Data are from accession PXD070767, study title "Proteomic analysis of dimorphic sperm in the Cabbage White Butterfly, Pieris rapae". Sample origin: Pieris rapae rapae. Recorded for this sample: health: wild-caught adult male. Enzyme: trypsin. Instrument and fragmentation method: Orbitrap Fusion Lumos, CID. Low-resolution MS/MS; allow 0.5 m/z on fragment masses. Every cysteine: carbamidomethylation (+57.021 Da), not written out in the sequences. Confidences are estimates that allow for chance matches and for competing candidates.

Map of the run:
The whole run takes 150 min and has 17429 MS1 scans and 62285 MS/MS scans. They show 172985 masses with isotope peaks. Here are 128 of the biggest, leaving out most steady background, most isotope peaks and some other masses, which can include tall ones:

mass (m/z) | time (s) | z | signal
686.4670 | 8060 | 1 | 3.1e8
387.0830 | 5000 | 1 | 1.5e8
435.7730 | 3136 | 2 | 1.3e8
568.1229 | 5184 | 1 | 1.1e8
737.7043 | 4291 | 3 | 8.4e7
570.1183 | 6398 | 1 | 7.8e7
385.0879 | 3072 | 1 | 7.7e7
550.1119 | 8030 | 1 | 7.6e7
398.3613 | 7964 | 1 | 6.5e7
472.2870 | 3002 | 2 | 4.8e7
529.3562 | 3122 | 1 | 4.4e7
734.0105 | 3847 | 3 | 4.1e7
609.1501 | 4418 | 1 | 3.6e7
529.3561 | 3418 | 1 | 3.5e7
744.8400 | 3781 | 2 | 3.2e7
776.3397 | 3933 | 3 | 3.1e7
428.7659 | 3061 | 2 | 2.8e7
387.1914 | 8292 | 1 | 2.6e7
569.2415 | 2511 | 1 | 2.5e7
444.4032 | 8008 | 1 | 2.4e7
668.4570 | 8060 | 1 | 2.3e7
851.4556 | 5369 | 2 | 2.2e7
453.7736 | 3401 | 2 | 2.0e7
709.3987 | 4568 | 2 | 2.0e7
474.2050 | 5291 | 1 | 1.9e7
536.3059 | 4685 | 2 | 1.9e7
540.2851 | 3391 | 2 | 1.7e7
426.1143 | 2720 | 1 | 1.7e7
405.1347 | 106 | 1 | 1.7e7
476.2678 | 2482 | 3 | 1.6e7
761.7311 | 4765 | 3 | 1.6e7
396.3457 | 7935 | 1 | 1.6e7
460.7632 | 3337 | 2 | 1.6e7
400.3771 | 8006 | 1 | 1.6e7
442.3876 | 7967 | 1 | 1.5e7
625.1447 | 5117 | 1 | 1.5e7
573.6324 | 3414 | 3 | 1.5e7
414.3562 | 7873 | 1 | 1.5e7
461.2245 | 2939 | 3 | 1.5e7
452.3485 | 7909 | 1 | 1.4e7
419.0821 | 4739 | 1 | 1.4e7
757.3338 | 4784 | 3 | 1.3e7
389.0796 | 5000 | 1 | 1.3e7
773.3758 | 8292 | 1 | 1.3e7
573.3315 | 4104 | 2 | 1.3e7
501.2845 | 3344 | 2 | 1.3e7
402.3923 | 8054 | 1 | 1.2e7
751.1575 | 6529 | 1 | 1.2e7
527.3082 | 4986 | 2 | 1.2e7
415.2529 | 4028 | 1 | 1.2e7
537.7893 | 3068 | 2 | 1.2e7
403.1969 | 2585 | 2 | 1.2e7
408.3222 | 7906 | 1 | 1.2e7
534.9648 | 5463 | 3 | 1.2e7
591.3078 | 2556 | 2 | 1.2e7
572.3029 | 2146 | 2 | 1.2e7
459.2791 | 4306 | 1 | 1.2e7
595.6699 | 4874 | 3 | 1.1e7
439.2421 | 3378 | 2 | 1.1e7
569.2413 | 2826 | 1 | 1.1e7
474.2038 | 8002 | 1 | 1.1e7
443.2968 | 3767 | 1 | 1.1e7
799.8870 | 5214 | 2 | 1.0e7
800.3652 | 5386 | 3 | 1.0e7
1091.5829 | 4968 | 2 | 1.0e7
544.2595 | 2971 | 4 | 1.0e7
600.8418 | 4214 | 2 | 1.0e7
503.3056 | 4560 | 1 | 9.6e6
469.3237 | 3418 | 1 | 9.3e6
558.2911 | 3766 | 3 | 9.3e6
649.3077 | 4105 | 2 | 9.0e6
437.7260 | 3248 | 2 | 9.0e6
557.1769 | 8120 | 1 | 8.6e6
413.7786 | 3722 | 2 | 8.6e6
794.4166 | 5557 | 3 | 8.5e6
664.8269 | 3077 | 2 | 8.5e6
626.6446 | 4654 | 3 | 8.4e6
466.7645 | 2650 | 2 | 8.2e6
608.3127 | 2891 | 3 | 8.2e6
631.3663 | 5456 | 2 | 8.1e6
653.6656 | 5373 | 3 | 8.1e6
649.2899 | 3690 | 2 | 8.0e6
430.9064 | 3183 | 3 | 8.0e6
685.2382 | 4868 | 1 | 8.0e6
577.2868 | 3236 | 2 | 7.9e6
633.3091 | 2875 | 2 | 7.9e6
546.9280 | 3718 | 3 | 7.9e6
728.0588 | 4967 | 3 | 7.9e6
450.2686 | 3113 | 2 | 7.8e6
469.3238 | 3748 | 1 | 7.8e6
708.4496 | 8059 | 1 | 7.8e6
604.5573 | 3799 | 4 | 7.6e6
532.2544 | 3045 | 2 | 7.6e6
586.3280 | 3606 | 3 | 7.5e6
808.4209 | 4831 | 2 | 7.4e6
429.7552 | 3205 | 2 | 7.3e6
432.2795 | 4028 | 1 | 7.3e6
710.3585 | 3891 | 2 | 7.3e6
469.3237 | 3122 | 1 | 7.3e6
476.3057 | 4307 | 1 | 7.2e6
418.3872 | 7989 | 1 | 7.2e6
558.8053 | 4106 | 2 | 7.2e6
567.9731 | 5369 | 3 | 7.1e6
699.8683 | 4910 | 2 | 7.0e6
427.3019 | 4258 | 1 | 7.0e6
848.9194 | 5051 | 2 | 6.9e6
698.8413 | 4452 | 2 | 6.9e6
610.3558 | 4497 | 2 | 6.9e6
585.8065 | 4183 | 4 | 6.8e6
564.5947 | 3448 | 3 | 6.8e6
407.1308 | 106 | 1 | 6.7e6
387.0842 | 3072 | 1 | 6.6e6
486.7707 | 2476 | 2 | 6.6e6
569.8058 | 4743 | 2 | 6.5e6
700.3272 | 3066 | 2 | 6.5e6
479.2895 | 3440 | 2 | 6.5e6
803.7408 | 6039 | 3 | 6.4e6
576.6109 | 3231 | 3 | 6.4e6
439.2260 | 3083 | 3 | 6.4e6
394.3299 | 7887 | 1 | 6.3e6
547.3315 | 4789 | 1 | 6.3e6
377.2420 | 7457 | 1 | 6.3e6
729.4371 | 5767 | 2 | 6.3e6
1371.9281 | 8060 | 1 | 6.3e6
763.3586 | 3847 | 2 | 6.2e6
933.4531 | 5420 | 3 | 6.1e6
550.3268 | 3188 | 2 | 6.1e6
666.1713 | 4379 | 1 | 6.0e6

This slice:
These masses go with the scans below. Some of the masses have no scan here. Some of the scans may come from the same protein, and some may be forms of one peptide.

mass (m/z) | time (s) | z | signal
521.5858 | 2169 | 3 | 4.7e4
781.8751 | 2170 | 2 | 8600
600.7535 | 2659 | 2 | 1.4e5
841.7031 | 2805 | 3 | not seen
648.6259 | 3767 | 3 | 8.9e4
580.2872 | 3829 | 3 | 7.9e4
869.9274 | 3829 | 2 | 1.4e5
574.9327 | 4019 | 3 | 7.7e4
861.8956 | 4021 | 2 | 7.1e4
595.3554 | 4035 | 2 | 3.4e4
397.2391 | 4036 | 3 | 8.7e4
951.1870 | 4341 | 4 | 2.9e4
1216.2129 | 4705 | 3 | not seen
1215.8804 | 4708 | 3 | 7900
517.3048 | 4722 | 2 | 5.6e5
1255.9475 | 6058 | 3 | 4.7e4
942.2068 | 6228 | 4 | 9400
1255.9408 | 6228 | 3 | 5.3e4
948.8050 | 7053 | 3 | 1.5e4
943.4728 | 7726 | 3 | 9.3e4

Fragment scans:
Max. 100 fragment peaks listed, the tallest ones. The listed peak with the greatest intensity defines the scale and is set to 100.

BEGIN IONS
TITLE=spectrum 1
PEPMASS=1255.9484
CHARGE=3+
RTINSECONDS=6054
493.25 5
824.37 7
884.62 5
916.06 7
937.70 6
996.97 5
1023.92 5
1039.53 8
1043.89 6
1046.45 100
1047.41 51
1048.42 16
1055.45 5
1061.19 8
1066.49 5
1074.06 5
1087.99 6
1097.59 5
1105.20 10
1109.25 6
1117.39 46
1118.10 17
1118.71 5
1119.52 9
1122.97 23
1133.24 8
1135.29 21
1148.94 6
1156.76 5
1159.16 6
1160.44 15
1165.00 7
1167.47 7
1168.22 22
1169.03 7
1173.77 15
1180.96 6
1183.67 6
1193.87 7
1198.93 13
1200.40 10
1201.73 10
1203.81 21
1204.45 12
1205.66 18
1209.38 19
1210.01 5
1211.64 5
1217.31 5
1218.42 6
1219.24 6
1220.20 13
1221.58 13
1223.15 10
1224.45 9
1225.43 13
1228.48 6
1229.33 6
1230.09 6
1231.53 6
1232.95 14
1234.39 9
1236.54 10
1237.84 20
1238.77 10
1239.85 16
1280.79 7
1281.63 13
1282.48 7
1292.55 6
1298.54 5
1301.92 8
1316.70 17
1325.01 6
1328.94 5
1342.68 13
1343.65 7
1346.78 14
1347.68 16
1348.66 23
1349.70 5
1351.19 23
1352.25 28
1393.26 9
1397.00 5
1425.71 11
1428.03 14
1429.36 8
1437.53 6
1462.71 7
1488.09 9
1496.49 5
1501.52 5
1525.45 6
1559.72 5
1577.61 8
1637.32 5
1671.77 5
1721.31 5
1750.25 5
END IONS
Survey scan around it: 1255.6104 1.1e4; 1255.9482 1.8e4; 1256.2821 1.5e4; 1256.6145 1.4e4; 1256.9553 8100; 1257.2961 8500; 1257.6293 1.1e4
Labelled peaks: 493.25 -> y(4), 1046.45 -> y(9), 1204.45 -> y(11) +SA, 1348.66 -> y(13) +GS, 1209.38 -> b(22)++, 1237.84 -> b(23)++ +G, 1281.63 -> b(24)++ +S, 1637.32 -> b(31)++, 1055.45 -> b(10)-H2O, 1298.54 -> b(12)-NH3, 1117.39 -> y(10) or b(20)++, 1047.41 -> y(9) isotope, 1349.70 -> y(13) isotope
Peptide candidates:
1. ESVYGSSYTVQNLATEYDLLLAGSSAPINTQSVCK: 90%
Source protein: Uncharacterized protein (PIBRA_LOCUS13694, A0A9P0TXQ8, Pieris brassicae)

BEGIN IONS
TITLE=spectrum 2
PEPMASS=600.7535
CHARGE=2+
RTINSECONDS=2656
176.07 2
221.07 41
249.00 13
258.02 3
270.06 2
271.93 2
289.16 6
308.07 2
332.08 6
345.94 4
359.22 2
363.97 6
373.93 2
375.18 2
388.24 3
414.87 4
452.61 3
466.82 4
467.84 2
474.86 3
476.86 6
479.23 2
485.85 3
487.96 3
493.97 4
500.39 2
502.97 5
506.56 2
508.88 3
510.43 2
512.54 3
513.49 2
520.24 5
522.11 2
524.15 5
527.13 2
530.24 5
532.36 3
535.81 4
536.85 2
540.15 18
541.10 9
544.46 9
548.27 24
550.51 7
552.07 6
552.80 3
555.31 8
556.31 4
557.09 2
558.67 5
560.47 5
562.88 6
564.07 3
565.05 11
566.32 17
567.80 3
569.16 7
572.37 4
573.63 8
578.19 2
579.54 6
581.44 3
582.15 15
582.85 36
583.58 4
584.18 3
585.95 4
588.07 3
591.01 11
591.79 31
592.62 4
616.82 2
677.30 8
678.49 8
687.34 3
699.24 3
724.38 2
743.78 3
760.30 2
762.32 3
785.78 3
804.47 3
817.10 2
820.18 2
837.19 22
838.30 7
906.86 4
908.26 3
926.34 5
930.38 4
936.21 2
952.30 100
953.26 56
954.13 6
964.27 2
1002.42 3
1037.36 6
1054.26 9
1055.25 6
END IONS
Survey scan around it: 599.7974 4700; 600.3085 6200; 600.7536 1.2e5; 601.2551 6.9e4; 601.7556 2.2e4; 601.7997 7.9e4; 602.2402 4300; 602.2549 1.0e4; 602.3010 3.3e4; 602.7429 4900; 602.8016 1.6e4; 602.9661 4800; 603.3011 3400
Labelled peaks: 388.24 -> y(3) +IQK, 548.27 -> y(4) +C, 677.30 -> y(5) +E, 837.19 -> y(6) +C, 952.30 -> y(7) +D, 249.00 -> b(2) +TF, 363.97 -> b(3) +D, 524.15 -> b(4) +C, 926.34 -> b(7) +ECI, 1054.26 -> b(8) +Q, 258.02 -> y(2)-NH3, 908.26 -> b(7)-H2O, 1037.36 -> b(8)-NH3, 221.07 -> a(2), 591.79 -> p-H2O++, 838.30 -> y(6) isotope, 953.26 -> y(7) isotope, 1055.25 -> b(8) isotope
Peptide candidates:
1. TFDCECIQK: 99%
Source protein: Uncharacterized protein (PIBRA_LOCUS13694, A0A9P0TXQ8, Pieris brassicae)

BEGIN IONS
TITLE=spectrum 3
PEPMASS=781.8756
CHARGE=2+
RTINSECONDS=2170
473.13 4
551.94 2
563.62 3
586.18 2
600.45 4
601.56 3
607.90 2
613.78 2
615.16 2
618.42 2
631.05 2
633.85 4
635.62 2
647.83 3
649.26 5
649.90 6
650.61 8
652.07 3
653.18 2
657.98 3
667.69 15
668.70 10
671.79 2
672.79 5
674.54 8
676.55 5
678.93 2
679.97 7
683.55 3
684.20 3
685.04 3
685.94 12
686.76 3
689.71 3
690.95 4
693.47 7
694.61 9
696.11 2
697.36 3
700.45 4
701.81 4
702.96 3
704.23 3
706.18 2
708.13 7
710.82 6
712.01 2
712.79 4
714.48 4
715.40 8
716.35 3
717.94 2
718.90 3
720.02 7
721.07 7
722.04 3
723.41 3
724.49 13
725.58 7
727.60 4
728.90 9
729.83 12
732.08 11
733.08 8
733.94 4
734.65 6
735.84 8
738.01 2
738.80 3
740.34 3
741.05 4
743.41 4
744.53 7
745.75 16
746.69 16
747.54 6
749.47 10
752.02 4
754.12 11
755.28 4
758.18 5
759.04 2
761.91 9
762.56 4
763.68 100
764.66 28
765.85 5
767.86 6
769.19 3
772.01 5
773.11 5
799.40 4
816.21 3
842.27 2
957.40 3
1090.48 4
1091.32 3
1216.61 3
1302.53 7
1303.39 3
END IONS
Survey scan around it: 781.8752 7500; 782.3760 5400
Labelled peaks: 473.13 -> y(4), 842.27 -> y(7) +IKQ, 957.40 -> y(8) +D, 674.54 -> y(12)++, 721.07 -> b(7), 1090.48 -> b(10) +IKQ, 1302.53 -> b(12) +PD, 816.21 -> b(8)-H2O, 722.04 -> b(7) isotope, 1091.32 -> b(10) isotope, 1303.39 -> b(12) isotope
Peptide candidates:
1. NTMSATDIKQPDNK: 90%
Source protein: Uncharacterized protein (PIBRA_LOCUS13694, A0A9P0TXQ8, Pieris brassicae)

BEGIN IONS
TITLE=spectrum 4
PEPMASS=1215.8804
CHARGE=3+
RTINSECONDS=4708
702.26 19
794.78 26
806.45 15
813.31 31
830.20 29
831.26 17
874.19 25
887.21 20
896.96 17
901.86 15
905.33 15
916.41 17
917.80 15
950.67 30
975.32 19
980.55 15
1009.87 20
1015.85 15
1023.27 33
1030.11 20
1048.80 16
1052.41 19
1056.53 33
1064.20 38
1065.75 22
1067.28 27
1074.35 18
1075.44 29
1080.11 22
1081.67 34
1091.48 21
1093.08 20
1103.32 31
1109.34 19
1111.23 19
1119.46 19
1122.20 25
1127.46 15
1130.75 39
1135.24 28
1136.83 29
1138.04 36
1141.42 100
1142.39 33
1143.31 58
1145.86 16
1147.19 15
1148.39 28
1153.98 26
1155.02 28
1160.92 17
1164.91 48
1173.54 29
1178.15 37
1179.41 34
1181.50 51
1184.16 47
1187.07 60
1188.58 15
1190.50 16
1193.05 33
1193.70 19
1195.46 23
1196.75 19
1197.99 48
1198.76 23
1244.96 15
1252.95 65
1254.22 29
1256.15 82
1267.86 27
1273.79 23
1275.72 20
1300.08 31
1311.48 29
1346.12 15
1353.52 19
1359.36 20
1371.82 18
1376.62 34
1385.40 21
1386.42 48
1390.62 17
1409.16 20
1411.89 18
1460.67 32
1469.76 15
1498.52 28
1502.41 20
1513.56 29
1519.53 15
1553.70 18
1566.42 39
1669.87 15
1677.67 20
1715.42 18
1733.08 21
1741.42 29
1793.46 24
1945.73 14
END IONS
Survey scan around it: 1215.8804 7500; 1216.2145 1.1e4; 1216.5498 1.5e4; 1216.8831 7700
Labelled peaks: 702.26 -> y(6), 1141.42 -> y(10), 1498.52 -> y(13) +LED, 905.33 -> b(8), 1945.73 -> b(17), 1074.35 -> b(19)++ +TT, 1195.46 -> b(21)++ +LE, 1252.95 -> b(22)++ +D, 1359.36 -> b(24)++ +PD, 1122.20 -> b(20)-H2O++, 1741.42 -> b(31)-H2O++, 1142.39 -> y(10) isotope
Peptide candidates:
1. VEGDDKNFCMVGSLYETTTLEDPDVQNNAQQK: 90%
Source protein: Uncharacterized protein (PIBRA_LOCUS13694, A0A9P0TXQ8, Pieris brassicae)

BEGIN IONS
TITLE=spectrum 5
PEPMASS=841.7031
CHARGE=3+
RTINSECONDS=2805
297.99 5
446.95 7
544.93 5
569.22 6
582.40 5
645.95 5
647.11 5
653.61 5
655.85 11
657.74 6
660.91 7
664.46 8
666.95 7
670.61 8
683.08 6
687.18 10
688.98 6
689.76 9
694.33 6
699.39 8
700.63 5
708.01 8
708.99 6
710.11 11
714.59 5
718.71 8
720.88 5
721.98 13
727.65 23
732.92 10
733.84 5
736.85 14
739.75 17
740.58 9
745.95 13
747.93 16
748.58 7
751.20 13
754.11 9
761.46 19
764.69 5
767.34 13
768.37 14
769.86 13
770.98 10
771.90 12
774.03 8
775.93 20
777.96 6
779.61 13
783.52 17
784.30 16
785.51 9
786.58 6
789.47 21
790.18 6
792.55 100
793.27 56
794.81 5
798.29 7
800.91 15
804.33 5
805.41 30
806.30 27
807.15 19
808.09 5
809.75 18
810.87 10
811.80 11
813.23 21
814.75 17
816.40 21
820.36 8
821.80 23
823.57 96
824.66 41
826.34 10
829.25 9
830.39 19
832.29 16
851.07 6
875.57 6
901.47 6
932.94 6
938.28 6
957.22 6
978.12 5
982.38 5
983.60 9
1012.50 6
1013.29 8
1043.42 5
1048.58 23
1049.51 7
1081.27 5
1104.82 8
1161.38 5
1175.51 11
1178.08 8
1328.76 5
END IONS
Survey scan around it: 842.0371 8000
Labelled peaks: 982.38 -> y(8), 1048.58 -> y(18)++, 664.46 -> b(12)++, 721.98 -> b(13)++ +D, 901.47 -> b(16)++ +VME, 793.27 -> b(21)+++, 823.57 -> b(8)-H2O, 824.66 -> b(8)-H2O isotope
Peptide candidates:
1. EGQLALNDDKKDDVMECDENGK: 99%
Source protein: Uncharacterized protein (PIBRA_LOCUS13694, A0A9P0TXQ8, Pieris brassicae)

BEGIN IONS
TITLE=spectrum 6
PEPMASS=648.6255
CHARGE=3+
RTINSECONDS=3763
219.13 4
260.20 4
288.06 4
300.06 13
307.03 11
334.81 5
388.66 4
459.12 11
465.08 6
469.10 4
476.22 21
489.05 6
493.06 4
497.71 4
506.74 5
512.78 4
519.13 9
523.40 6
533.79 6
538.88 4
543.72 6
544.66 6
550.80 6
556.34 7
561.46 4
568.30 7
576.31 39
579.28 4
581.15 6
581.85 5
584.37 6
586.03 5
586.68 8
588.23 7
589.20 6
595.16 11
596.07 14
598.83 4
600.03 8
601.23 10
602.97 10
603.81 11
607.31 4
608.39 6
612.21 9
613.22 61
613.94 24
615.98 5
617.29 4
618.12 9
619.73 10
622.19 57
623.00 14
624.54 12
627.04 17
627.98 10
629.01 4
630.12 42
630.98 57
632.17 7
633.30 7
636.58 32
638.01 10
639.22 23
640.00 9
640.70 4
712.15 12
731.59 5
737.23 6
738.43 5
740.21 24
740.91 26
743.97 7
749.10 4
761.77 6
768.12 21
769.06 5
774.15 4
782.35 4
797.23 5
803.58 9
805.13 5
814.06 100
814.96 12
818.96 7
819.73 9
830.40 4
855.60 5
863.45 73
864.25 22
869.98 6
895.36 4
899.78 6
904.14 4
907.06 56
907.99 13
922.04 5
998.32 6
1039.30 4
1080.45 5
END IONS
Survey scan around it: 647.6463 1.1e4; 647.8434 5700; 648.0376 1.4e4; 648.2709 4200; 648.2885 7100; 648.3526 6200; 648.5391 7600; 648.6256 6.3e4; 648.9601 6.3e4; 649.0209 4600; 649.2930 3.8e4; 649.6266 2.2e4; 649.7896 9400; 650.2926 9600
Labelled peaks: 307.03 -> y(2) +CK, 740.21 -> y(12)++, 814.06 -> y(13)++ +F, 863.45 -> y(14)++ +V, 907.06 -> y(15)++ +S, 219.13 -> b(2) +MS, 465.08 -> b(4) +VF, 579.28 -> b(5) +N, 1080.45 -> b(9), 819.73 -> b(14)++, 300.06 -> b(3)-H2O, 576.31 -> b(10)++ or y(14)+++
Peptide candidates:
1. MSVFNCVEIAQDKDCK: 99%
Source protein: Uncharacterized protein (PIBRA_LOCUS13694, A0A9P0TXQ8, Pieris brassicae)

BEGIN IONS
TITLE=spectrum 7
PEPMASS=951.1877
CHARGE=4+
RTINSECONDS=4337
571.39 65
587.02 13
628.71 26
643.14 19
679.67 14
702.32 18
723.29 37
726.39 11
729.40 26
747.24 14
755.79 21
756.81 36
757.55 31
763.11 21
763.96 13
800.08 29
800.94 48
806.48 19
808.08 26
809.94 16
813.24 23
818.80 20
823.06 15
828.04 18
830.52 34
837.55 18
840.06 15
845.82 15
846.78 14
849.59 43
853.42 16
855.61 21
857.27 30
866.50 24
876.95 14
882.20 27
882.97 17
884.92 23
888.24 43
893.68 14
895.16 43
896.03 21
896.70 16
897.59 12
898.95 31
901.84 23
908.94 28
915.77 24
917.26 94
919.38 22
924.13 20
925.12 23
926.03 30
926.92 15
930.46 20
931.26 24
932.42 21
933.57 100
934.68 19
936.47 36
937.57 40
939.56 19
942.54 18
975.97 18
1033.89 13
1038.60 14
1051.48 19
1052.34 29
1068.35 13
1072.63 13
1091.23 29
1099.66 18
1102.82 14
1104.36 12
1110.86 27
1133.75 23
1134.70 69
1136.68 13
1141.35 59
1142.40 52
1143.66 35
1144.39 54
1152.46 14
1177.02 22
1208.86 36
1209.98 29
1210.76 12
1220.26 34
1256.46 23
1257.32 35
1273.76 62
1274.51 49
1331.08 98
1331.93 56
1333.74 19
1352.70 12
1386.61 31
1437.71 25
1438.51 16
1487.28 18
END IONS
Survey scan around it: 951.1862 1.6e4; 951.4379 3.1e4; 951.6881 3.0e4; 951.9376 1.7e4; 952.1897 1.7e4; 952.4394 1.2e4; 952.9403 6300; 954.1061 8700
Relative to scan 4, this peptide measures about 156.10 Da heavier. Shared peaks include scan 4's y(6) and y(10). Moved by the same mass, divided by the ion's charge: that scan's b(19)++ to 1152.46 (b(20)++ here), b(21)++ to 1273.76 (b(22)++ here), b(22)++ to 1331.08 (b(23)++ here).
Labelled peaks: 702.32 -> y(6), 830.52 -> y(7) +Q, 1141.35 -> y(10) +PDV, 1256.46 -> y(11) +D, 1352.70 -> b(11), 726.39 -> b(12)++ +V, 936.47 -> b(16)++, 1051.48 -> b(18)++ +ET, 1152.46 -> b(20)++ +TT, 1208.86 -> b(21)++ +L, 1273.76 -> b(22)++ +E, 849.59 -> b(22)+++, 1331.08 -> b(23)++ +D, 1142.40 -> y(10) isotope
Peptide candidates:
1. RVEGDDKNFCMVGSLYETTTLEDPDVQNNAQQK: 99%
Source protein: Uncharacterized protein (PIBRA_LOCUS13694, A0A9P0TXQ8, Pieris brassicae)

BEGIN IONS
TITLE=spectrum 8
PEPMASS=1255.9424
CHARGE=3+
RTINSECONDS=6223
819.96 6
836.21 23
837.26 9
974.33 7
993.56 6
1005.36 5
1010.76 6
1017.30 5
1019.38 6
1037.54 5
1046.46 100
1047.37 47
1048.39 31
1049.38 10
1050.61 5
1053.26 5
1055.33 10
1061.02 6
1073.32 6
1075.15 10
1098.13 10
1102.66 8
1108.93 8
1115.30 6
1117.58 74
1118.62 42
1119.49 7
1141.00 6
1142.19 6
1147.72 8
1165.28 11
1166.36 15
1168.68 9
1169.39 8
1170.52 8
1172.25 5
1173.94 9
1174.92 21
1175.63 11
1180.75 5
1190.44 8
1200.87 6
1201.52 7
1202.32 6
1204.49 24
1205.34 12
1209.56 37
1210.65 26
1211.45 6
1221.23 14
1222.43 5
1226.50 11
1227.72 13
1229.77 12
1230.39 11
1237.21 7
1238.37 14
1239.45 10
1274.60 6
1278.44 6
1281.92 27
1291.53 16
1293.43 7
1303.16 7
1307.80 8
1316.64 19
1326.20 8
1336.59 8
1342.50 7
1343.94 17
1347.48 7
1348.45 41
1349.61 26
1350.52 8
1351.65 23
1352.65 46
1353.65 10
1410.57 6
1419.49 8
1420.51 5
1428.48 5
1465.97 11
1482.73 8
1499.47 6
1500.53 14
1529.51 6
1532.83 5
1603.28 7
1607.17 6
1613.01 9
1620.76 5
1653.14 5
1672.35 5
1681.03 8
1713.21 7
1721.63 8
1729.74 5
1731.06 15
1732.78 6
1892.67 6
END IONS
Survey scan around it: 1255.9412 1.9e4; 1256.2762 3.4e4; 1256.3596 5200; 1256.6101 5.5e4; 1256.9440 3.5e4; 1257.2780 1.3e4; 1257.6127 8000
Same precursor as scan 1, but 3 min later. Recurring here: that scan's b(22)++, b(24)++, y(9), y(11) and y(13).
Labelled peaks: 836.21 -> y(7), 1046.46 -> y(9) +PI, 1204.49 -> y(11) +SA, 1291.53 -> y(12) +S, 1348.45 -> y(13) +G, 1419.49 -> y(14) +A, 1532.83 -> y(15) +L, 1226.50 -> y(23)++, 974.33 -> b(9), 1073.32 -> b(10) +V, 1201.52 -> b(11) +Q, 1428.48 -> b(13) +NL, 1499.47 -> b(14) +A, 1729.74 -> b(16) +TE, 1892.67 -> b(17) +Y, 1061.02 -> b(19)++ +DL, 1173.94 -> b(21)++ +LL, 1209.56 -> b(22)++ +A, 1238.37 -> b(23)++ +G, 1281.92 -> b(24)++ +S, 1465.97 -> b(28)++, 1681.03 -> b(32)++, 1055.33 -> b(10)-H2O, 1410.57 -> b(13)-H2O, 1351.65 -> b(26)-H2O++, 1117.58 -> y(10) or b(20)++, 837.26 -> y(7) isotope, 1047.37 -> y(9) isotope, 1202.32 -> b(11) isotope, 1205.34 -> y(11) isotope, 1349.61 -> y(13) isotope, 1420.51 -> y(14) isotope
Peptide candidates:
1. ESVYGSSYTVQNLATEYDLLLAGSSAPINTQSVCK: 90%
Source protein: Uncharacterized protein (PIBRA_LOCUS13694, A0A9P0TXQ8, Pieris brassicae)

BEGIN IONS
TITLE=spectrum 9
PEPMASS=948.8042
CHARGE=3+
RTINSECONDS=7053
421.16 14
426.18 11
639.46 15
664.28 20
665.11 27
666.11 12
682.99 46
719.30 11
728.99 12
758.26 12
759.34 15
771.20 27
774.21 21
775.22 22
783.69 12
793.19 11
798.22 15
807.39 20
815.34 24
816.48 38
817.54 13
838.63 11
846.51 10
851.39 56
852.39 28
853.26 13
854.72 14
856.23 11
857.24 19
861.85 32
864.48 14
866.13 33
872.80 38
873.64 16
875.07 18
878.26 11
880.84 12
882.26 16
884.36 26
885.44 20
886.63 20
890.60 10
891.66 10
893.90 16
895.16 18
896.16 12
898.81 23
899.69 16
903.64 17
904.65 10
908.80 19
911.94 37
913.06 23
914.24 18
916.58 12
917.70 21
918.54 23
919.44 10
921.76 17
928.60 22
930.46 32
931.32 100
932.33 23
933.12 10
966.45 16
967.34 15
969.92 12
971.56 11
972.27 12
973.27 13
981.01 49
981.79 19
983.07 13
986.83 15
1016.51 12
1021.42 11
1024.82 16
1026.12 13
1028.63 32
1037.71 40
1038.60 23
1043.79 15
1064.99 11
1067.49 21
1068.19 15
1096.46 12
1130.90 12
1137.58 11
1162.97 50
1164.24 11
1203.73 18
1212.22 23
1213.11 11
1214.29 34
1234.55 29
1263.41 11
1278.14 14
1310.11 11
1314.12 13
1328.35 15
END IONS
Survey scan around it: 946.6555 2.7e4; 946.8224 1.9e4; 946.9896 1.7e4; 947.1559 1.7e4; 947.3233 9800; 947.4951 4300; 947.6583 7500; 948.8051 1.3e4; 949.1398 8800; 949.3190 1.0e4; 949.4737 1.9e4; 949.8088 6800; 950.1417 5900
Labelled peaks: 421.16 -> y(3) +VFR, 851.39 -> y(7), 966.45 -> y(8) +D, 1067.49 -> y(9) +T, 1214.29 -> y(10) +M[Oxidation], 866.13 -> y(14)++, 930.46 -> y(15)++ +E, 981.01 -> y(16)++ +T, 1037.71 -> y(17)++ +I, 1137.58 -> y(19)++ +SI, 771.20 -> b(8), 884.36 -> b(9) +I, 759.34 -> b(14)++, 1096.46 -> b(11)-H2O, 852.39 -> y(7) isotope
Peptide candidates:
1. LSALGESIITEFQQLM[Oxidation]TDPDAFVFR: 99%
Source protein: Uncharacterized protein (PIBRA_LOCUS13694, A0A9P0TXQ8, Pieris brassicae)

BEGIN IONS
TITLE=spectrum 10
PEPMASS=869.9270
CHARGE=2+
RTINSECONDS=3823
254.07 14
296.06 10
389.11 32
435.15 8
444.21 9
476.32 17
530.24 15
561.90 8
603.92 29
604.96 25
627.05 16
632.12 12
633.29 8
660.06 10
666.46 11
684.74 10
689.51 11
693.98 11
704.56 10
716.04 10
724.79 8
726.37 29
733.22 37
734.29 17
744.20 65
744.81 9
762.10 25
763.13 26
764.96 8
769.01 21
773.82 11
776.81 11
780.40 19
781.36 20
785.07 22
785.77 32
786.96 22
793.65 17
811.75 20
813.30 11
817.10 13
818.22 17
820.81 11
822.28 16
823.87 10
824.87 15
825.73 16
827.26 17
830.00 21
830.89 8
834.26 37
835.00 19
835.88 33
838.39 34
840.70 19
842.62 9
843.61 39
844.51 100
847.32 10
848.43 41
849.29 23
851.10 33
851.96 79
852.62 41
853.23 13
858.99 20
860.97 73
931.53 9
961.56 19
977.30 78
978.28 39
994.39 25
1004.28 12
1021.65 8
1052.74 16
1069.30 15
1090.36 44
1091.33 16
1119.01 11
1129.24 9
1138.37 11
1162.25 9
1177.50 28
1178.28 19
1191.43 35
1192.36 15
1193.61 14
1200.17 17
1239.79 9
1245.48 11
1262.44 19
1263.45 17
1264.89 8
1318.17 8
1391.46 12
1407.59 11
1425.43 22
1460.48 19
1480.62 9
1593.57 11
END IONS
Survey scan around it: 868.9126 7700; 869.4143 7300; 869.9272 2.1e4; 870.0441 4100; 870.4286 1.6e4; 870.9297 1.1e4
Labelled peaks: 389.11 -> y(4), 733.22 -> y(7) +EQS, 848.43 -> y(8) +D, 977.30 -> y(9) +E, 1090.36 -> y(10) +L, 1191.43 -> y(11) +T, 1262.44 -> y(12) +A, 1425.43 -> y(13) +Y, 1407.59 -> b(13), 296.06 -> b(3)-H2O, 530.24 -> b(5)-H2O, 1245.48 -> b(11)-H2O or y(12)-NH3, 860.97 -> p-H2O++, 849.29 -> y(8) isotope, 978.28 -> y(9) isotope, 1091.33 -> y(10) isotope, 1192.36 -> y(11) isotope
Peptide candidates:
1. VTIYATLEDEQSGANK: 99%
Source protein: Uncharacterized protein (PIBRA_LOCUS13694, A0A9P0TXQ8, Pieris brassicae)

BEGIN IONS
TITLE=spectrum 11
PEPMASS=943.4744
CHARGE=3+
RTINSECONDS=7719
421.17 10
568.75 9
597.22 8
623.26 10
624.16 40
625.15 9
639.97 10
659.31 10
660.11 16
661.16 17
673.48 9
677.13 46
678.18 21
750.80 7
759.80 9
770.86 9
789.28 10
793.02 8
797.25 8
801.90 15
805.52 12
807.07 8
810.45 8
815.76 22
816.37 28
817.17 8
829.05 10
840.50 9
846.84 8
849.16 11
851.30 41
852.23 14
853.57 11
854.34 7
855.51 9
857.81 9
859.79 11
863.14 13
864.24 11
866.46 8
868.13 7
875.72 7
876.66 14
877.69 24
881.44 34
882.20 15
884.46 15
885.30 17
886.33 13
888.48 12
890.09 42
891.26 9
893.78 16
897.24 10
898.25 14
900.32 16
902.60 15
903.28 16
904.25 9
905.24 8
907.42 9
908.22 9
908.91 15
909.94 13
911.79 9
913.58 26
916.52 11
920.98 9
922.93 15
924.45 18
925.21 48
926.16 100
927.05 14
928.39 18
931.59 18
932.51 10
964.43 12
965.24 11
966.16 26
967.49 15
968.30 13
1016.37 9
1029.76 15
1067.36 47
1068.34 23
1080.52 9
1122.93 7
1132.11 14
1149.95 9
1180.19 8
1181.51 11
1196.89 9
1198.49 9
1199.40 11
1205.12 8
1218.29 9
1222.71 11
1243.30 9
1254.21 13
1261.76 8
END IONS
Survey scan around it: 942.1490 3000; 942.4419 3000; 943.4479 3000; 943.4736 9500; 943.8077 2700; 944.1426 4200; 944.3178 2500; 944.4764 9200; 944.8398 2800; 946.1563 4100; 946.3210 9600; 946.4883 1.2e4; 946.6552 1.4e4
Relative to scan 9, the neutral mass is about 15.99 Da lighter. The peaks in common include that scan's b(9), y(3), y(7), y(8) and y(9). Shifted by that mass, divided by the ion's charge: scan 9's y(10) to 1198.49, y(14)++ to 857.81.
Labelled peaks: 421.17 -> y(3) +VFR, 851.30 -> y(7), 966.16 -> y(8) +D, 1067.36 -> y(9) +T, 1198.49 -> y(10) +M, 857.81 -> y(14)++, 1222.71 -> y(21)++, 884.46 -> b(9), 1261.76 -> b(12) +TEF, 881.44 -> b(16)++, 1254.21 -> b(23)++, 807.07 -> b(15)-H2O++, 852.23 -> y(7) isotope, 1068.34 -> y(9) isotope
Peptide candidates:
1. LSALGESIITEFQQLMTDPDAFVFR: 99%
Source protein: Uncharacterized protein (PIBRA_LOCUS13694, A0A9P0TXQ8, Pieris brassicae)

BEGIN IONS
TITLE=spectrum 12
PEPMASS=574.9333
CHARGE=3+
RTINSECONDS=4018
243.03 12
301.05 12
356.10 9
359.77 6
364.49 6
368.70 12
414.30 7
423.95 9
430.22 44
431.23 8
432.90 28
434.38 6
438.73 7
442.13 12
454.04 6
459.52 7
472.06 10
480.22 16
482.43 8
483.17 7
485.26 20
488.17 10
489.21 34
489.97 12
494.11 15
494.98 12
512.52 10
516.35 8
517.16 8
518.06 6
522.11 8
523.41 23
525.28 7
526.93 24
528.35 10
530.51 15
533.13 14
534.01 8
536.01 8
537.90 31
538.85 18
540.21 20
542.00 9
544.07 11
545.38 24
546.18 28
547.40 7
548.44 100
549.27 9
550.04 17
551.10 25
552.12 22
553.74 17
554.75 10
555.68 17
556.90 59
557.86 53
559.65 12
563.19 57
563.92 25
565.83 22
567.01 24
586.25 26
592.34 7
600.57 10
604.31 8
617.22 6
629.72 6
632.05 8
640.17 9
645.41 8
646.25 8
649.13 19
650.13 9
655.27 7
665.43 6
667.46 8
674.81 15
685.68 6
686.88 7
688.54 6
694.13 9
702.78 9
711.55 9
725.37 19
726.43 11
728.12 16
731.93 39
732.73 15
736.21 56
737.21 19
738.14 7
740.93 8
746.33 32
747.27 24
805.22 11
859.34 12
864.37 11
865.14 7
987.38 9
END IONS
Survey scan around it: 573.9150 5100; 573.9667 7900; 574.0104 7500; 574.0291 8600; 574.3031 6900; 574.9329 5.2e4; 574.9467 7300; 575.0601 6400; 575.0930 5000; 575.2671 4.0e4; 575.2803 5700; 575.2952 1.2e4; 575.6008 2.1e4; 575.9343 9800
Labelled peaks: 301.05 -> y(3) +GPK, 489.21 -> y(5) +GM, 649.13 -> y(6) +C, 736.21 -> y(7) +S, 368.70 -> y(7)++, 864.37 -> y(8) +Q, 432.90 -> y(8)++, 553.74 -> y(10)++ +EL, 604.31 -> y(11)++ +T, 243.03 -> b(2) +IE, 356.10 -> b(3) +I, 516.35 -> b(4) +C, 617.22 -> b(5) +T, 746.33 -> b(6) +E, 859.34 -> b(7) +L, 430.22 -> b(7)++, 987.38 -> b(8) +Q, 537.90 -> b(9)++ +S, 646.25 -> b(11)++ +CG, 650.13 -> y(6) isotope, 737.21 -> y(7) isotope
Peptide candidates:
1. IEICTELQSCGMGPK: 99%
Source protein: Uncharacterized protein (PIBRA_LOCUS13694, A0A9P0TXQ8, Pieris brassicae)

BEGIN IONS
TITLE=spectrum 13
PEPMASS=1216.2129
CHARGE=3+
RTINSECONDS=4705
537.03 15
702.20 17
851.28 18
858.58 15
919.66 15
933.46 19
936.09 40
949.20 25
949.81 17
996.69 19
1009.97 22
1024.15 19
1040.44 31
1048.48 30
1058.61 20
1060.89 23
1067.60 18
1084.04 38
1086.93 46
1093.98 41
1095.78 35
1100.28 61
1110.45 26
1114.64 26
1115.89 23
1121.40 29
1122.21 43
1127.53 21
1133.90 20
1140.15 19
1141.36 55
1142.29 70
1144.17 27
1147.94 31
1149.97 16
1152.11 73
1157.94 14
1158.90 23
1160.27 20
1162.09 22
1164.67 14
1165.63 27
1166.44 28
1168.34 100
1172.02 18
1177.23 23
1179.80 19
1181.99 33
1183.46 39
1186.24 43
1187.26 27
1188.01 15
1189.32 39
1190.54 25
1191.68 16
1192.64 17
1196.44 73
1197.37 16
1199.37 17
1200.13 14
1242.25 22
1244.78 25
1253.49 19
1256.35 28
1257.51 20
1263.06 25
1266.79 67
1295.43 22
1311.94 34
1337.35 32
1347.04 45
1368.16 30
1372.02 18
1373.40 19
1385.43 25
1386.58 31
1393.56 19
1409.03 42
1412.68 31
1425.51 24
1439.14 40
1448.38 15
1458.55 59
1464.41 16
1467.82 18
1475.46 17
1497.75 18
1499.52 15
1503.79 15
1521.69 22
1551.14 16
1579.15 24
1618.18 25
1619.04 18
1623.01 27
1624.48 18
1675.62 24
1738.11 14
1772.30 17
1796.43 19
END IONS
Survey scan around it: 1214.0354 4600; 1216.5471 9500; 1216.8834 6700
Labelled peaks: 702.20 -> y(6), 1141.36 -> y(10), 1256.35 -> y(11) +D, 1385.43 -> y(12) +E, 1147.94 -> y(20)++, 1623.01 -> y(28)++, 1196.44 -> b(10), 1295.43 -> b(11) +V, 1024.15 -> b(18)++, 1409.03 -> b(25)++, 1197.37 -> b(10) isotope, 1257.51 -> y(11) isotope
Peptide candidates:
1. VEGDDKNFCMVGSLYETTTLEDPDVQNNAQQK with an M+1 precursor: 45%
2. VEGDDKNFCMVGSLYETTTLEDPDVQ[Deamidated]NNAQQK: 15%
3. VEGDDKNFCMVGSLYETTTLEDPDVQN[Deamidated]NAQQK: 5%
4. VEGDDKNFCMVGSLYETTTLEDPDVQNN[Deamidated]AQQK: 5%
Source protein: Uncharacterized protein (PIBRA_LOCUS13694, A0A9P0TXQ8, Pieris brassicae), if the peptide is right

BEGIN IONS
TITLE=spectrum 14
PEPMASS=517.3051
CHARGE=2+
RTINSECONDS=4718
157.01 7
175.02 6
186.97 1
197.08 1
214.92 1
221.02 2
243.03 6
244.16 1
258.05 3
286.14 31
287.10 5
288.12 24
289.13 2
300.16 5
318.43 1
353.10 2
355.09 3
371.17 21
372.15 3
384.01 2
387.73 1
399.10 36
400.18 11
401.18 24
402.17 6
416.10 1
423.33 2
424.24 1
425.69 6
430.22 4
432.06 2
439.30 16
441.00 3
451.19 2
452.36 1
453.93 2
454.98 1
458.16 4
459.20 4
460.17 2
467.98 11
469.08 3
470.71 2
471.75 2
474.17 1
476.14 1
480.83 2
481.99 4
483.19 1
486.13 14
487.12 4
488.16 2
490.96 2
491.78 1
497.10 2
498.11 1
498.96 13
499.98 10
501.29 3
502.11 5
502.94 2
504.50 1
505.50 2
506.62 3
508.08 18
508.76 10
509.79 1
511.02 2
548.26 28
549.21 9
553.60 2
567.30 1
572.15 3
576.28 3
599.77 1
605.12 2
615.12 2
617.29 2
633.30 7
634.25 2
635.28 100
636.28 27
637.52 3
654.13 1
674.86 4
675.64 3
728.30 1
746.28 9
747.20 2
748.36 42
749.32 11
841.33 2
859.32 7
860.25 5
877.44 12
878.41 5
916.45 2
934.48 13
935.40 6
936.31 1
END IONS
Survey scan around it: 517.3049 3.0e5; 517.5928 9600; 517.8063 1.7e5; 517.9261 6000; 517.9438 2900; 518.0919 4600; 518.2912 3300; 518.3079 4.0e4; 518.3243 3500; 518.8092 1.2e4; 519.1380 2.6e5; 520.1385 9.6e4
Labelled peaks: 175.02 -> y(1) +R, 288.12 -> y(2) +L, 401.18 -> y(3) +I, 548.26 -> y(4) +F, 635.28 -> y(5) +S, 748.36 -> y(6) +I, 877.44 -> y(7) +E, 439.30 -> y(7)++, 934.48 -> y(8) +G, 467.98 -> y(8)++, 286.14 -> b(3) +VGE, 399.10 -> b(4) +I, 486.13 -> b(5) +S, 633.30 -> b(6) +F, 746.28 -> b(7) +I, 617.29 -> y(5)-H2O, 258.05 -> a(3), 371.17 -> a(4), 458.16 -> a(5), 508.08 -> p-H2O++, 400.18 -> b(4) isotope, 402.17 -> y(3) isotope, 487.12 -> b(5) isotope, 549.21 -> y(4) isotope, 634.25 -> b(6) isotope, 636.28 -> y(5) isotope, 747.20 -> b(7) isotope, 749.32 -> y(6) isotope, 878.41 -> y(7) isotope, 935.40 -> y(8) isotope
Peptide candidates:
1. VGEISFILR: 99%
Source protein: Uncharacterized protein (PIBRA_LOCUS13694, A0A9P0TXQ8, Pieris brassicae)

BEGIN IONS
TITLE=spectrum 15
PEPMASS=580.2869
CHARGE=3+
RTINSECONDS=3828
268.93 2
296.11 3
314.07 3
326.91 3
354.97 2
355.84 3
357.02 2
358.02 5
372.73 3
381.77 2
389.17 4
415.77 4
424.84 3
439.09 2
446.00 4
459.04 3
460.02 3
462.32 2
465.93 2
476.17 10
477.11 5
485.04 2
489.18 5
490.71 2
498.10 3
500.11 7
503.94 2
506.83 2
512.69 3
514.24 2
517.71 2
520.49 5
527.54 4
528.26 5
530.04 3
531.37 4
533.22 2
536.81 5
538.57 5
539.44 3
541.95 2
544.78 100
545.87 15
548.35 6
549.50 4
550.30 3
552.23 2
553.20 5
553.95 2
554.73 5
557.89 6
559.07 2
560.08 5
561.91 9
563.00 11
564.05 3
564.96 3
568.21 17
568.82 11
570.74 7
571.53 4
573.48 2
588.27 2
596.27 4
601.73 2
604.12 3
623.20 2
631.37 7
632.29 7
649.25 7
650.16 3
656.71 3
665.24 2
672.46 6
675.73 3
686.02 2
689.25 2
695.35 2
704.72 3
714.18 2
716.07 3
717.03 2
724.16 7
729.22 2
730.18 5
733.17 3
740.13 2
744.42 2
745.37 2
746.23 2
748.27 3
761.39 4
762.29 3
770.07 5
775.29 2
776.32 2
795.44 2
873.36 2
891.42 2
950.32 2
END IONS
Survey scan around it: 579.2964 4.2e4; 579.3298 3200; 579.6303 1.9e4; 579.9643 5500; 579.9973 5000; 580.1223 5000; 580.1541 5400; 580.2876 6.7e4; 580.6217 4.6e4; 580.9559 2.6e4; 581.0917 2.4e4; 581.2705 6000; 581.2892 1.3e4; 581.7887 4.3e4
Labelled peaks: 389.17 -> y(4), 476.17 -> y(5) +S, 548.35 -> b(5), 649.25 -> b(6) +T, 568.21 -> b(10)++, 650.16 -> b(6) isotope
Peptide candidates:
1. VTIYATLEDEQSGANK: 99%
Source protein: Uncharacterized protein (PIBRA_LOCUS13694, A0A9P0TXQ8, Pieris brassicae)

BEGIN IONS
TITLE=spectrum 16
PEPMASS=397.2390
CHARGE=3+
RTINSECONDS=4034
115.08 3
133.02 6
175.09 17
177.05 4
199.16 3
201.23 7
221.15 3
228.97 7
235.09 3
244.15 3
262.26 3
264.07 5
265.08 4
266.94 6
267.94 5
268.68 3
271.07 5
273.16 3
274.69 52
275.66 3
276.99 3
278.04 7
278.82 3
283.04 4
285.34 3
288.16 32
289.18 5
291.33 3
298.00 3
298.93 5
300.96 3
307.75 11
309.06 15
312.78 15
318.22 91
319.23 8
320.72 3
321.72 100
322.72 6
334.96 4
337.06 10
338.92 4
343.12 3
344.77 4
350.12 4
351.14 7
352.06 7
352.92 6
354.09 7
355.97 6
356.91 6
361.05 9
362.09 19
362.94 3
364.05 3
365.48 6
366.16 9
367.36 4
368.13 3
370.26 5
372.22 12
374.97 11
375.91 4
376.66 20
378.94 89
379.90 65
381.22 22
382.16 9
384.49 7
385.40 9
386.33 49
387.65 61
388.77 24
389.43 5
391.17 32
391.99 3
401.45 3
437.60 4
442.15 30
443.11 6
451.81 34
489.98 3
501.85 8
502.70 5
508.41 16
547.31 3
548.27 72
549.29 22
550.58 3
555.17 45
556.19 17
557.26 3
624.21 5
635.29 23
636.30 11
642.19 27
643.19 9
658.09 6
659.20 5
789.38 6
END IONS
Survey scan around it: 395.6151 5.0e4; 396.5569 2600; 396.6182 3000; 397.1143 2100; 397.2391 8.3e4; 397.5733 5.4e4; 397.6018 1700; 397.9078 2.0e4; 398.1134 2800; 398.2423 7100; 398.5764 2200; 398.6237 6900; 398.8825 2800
Compared with scan 14, the neutral mass is about 156.10 Da heavier. Shared peaks include that scan's y(1), y(2), y(4) and y(5). Shifted by that mass: that scan's b(3) to 442.15 (b(4) here), b(4) to 555.17 (b(5) here), b(5) to 642.19 (b(6) here), b(6) to 789.38 (b(7) here).
Labelled peaks: 175.09 -> y(1) +R, 288.16 -> y(2) +L, 548.27 -> y(4) +FI, 274.69 -> y(4)++, 635.29 -> y(5) +S, 318.22 -> y(5)++, 374.97 -> y(6)++ +I, 442.15 -> b(4), 555.17 -> b(5) +I, 642.19 -> b(6) +S, 321.72 -> b(6)++, 789.38 -> b(7) +F, 451.81 -> b(8)++ +I, 312.78 -> b(6)-H2O++, 386.33 -> b(7)-H2O++, 508.41 -> b(9)++ or y(9)-H2O++, 391.17 -> p-H2O+++, 443.11 -> b(4) isotope, 549.29 -> y(4) isotope, 556.19 -> b(5) isotope, 636.30 -> y(5) isotope, 643.19 -> b(6) isotope
Peptide candidates:
1. RVGEISFILR: 99%
Source protein: Uncharacterized protein (PIBRA_LOCUS13694, A0A9P0TXQ8, Pieris brassicae)

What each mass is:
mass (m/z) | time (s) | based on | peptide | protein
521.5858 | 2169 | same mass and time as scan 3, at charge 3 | NTMSATDIKQPDNK | Uncharacterized protein (A0A9P0TXQ8)
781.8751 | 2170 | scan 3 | NTMSATDIKQPDNK | Uncharacterized protein (A0A9P0TXQ8)
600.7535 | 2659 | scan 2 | TFDCECIQK | Uncharacterized protein (A0A9P0TXQ8)
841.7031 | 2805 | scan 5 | EGQLALNDDKKDDVMECDENGK | Uncharacterized protein (A0A9P0TXQ8)
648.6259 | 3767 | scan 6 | MSVFNCVEIAQDKDCK | Uncharacterized protein (A0A9P0TXQ8)
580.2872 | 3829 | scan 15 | VTIYATLEDEQSGANK | Uncharacterized protein (A0A9P0TXQ8)
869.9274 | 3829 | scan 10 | VTIYATLEDEQSGANK | Uncharacterized protein (A0A9P0TXQ8)
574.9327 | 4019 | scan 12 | IEICTELQSCGMGPK | Uncharacterized protein (A0A9P0TXQ8)
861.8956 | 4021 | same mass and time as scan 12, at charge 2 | IEICTELQSCGMGPK | Uncharacterized protein (A0A9P0TXQ8)
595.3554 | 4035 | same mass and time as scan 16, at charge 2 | RVGEISFILR | Uncharacterized protein (A0A9P0TXQ8)
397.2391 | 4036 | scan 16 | RVGEISFILR | Uncharacterized protein (A0A9P0TXQ8)
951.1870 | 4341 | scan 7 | RVEGDDKNFCMVGSLYETTTLEDPDVQNNAQQK | Uncharacterized protein (A0A9P0TXQ8)
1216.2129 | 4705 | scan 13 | VEGDDKNFCMVGSLYETTTLEDPDVQNNAQQK with an M+1 precursor (only a guess) | Uncharacterized protein (A0A9P0TXQ8), if the peptide is right
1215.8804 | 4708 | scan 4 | VEGDDKNFCMVGSLYETTTLEDPDVQNNAQQK | Uncharacterized protein (A0A9P0TXQ8)
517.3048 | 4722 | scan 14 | VGEISFILR | Uncharacterized protein (A0A9P0TXQ8)
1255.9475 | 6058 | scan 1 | ESVYGSSYTVQNLATEYDLLLAGSSAPINTQSVCK | Uncharacterized protein (A0A9P0TXQ8)
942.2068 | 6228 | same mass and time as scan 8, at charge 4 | ESVYGSSYTVQNLATEYDLLLAGSSAPINTQSVCK | Uncharacterized protein (A0A9P0TXQ8)
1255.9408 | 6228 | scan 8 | ESVYGSSYTVQNLATEYDLLLAGSSAPINTQSVCK | Uncharacterized protein (A0A9P0TXQ8)
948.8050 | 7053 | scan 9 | LSALGESIITEFQQLM[Oxidation]TDPDAFVFR | Uncharacterized protein (A0A9P0TXQ8)
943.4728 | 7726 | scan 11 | LSALGESIITEFQQLMTDPDAFVFR | Uncharacterized protein (A0A9P0TXQ8)

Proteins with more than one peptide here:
- Scans 1, 2, 3, 4, 5, 6, 7, 8, 9, 10, 11, 12, 14, 15 and 16: 12 peptides of Uncharacterized protein (PIBRA_LOCUS13694, A0A9P0TXQ8, Pieris brassicae). These scans cover residues 14-29, 47-68, 159-193, 205-252, 392-426, 441-454, 479-494 and 506-514 of its 676 residues. Scan 13 may belong here too.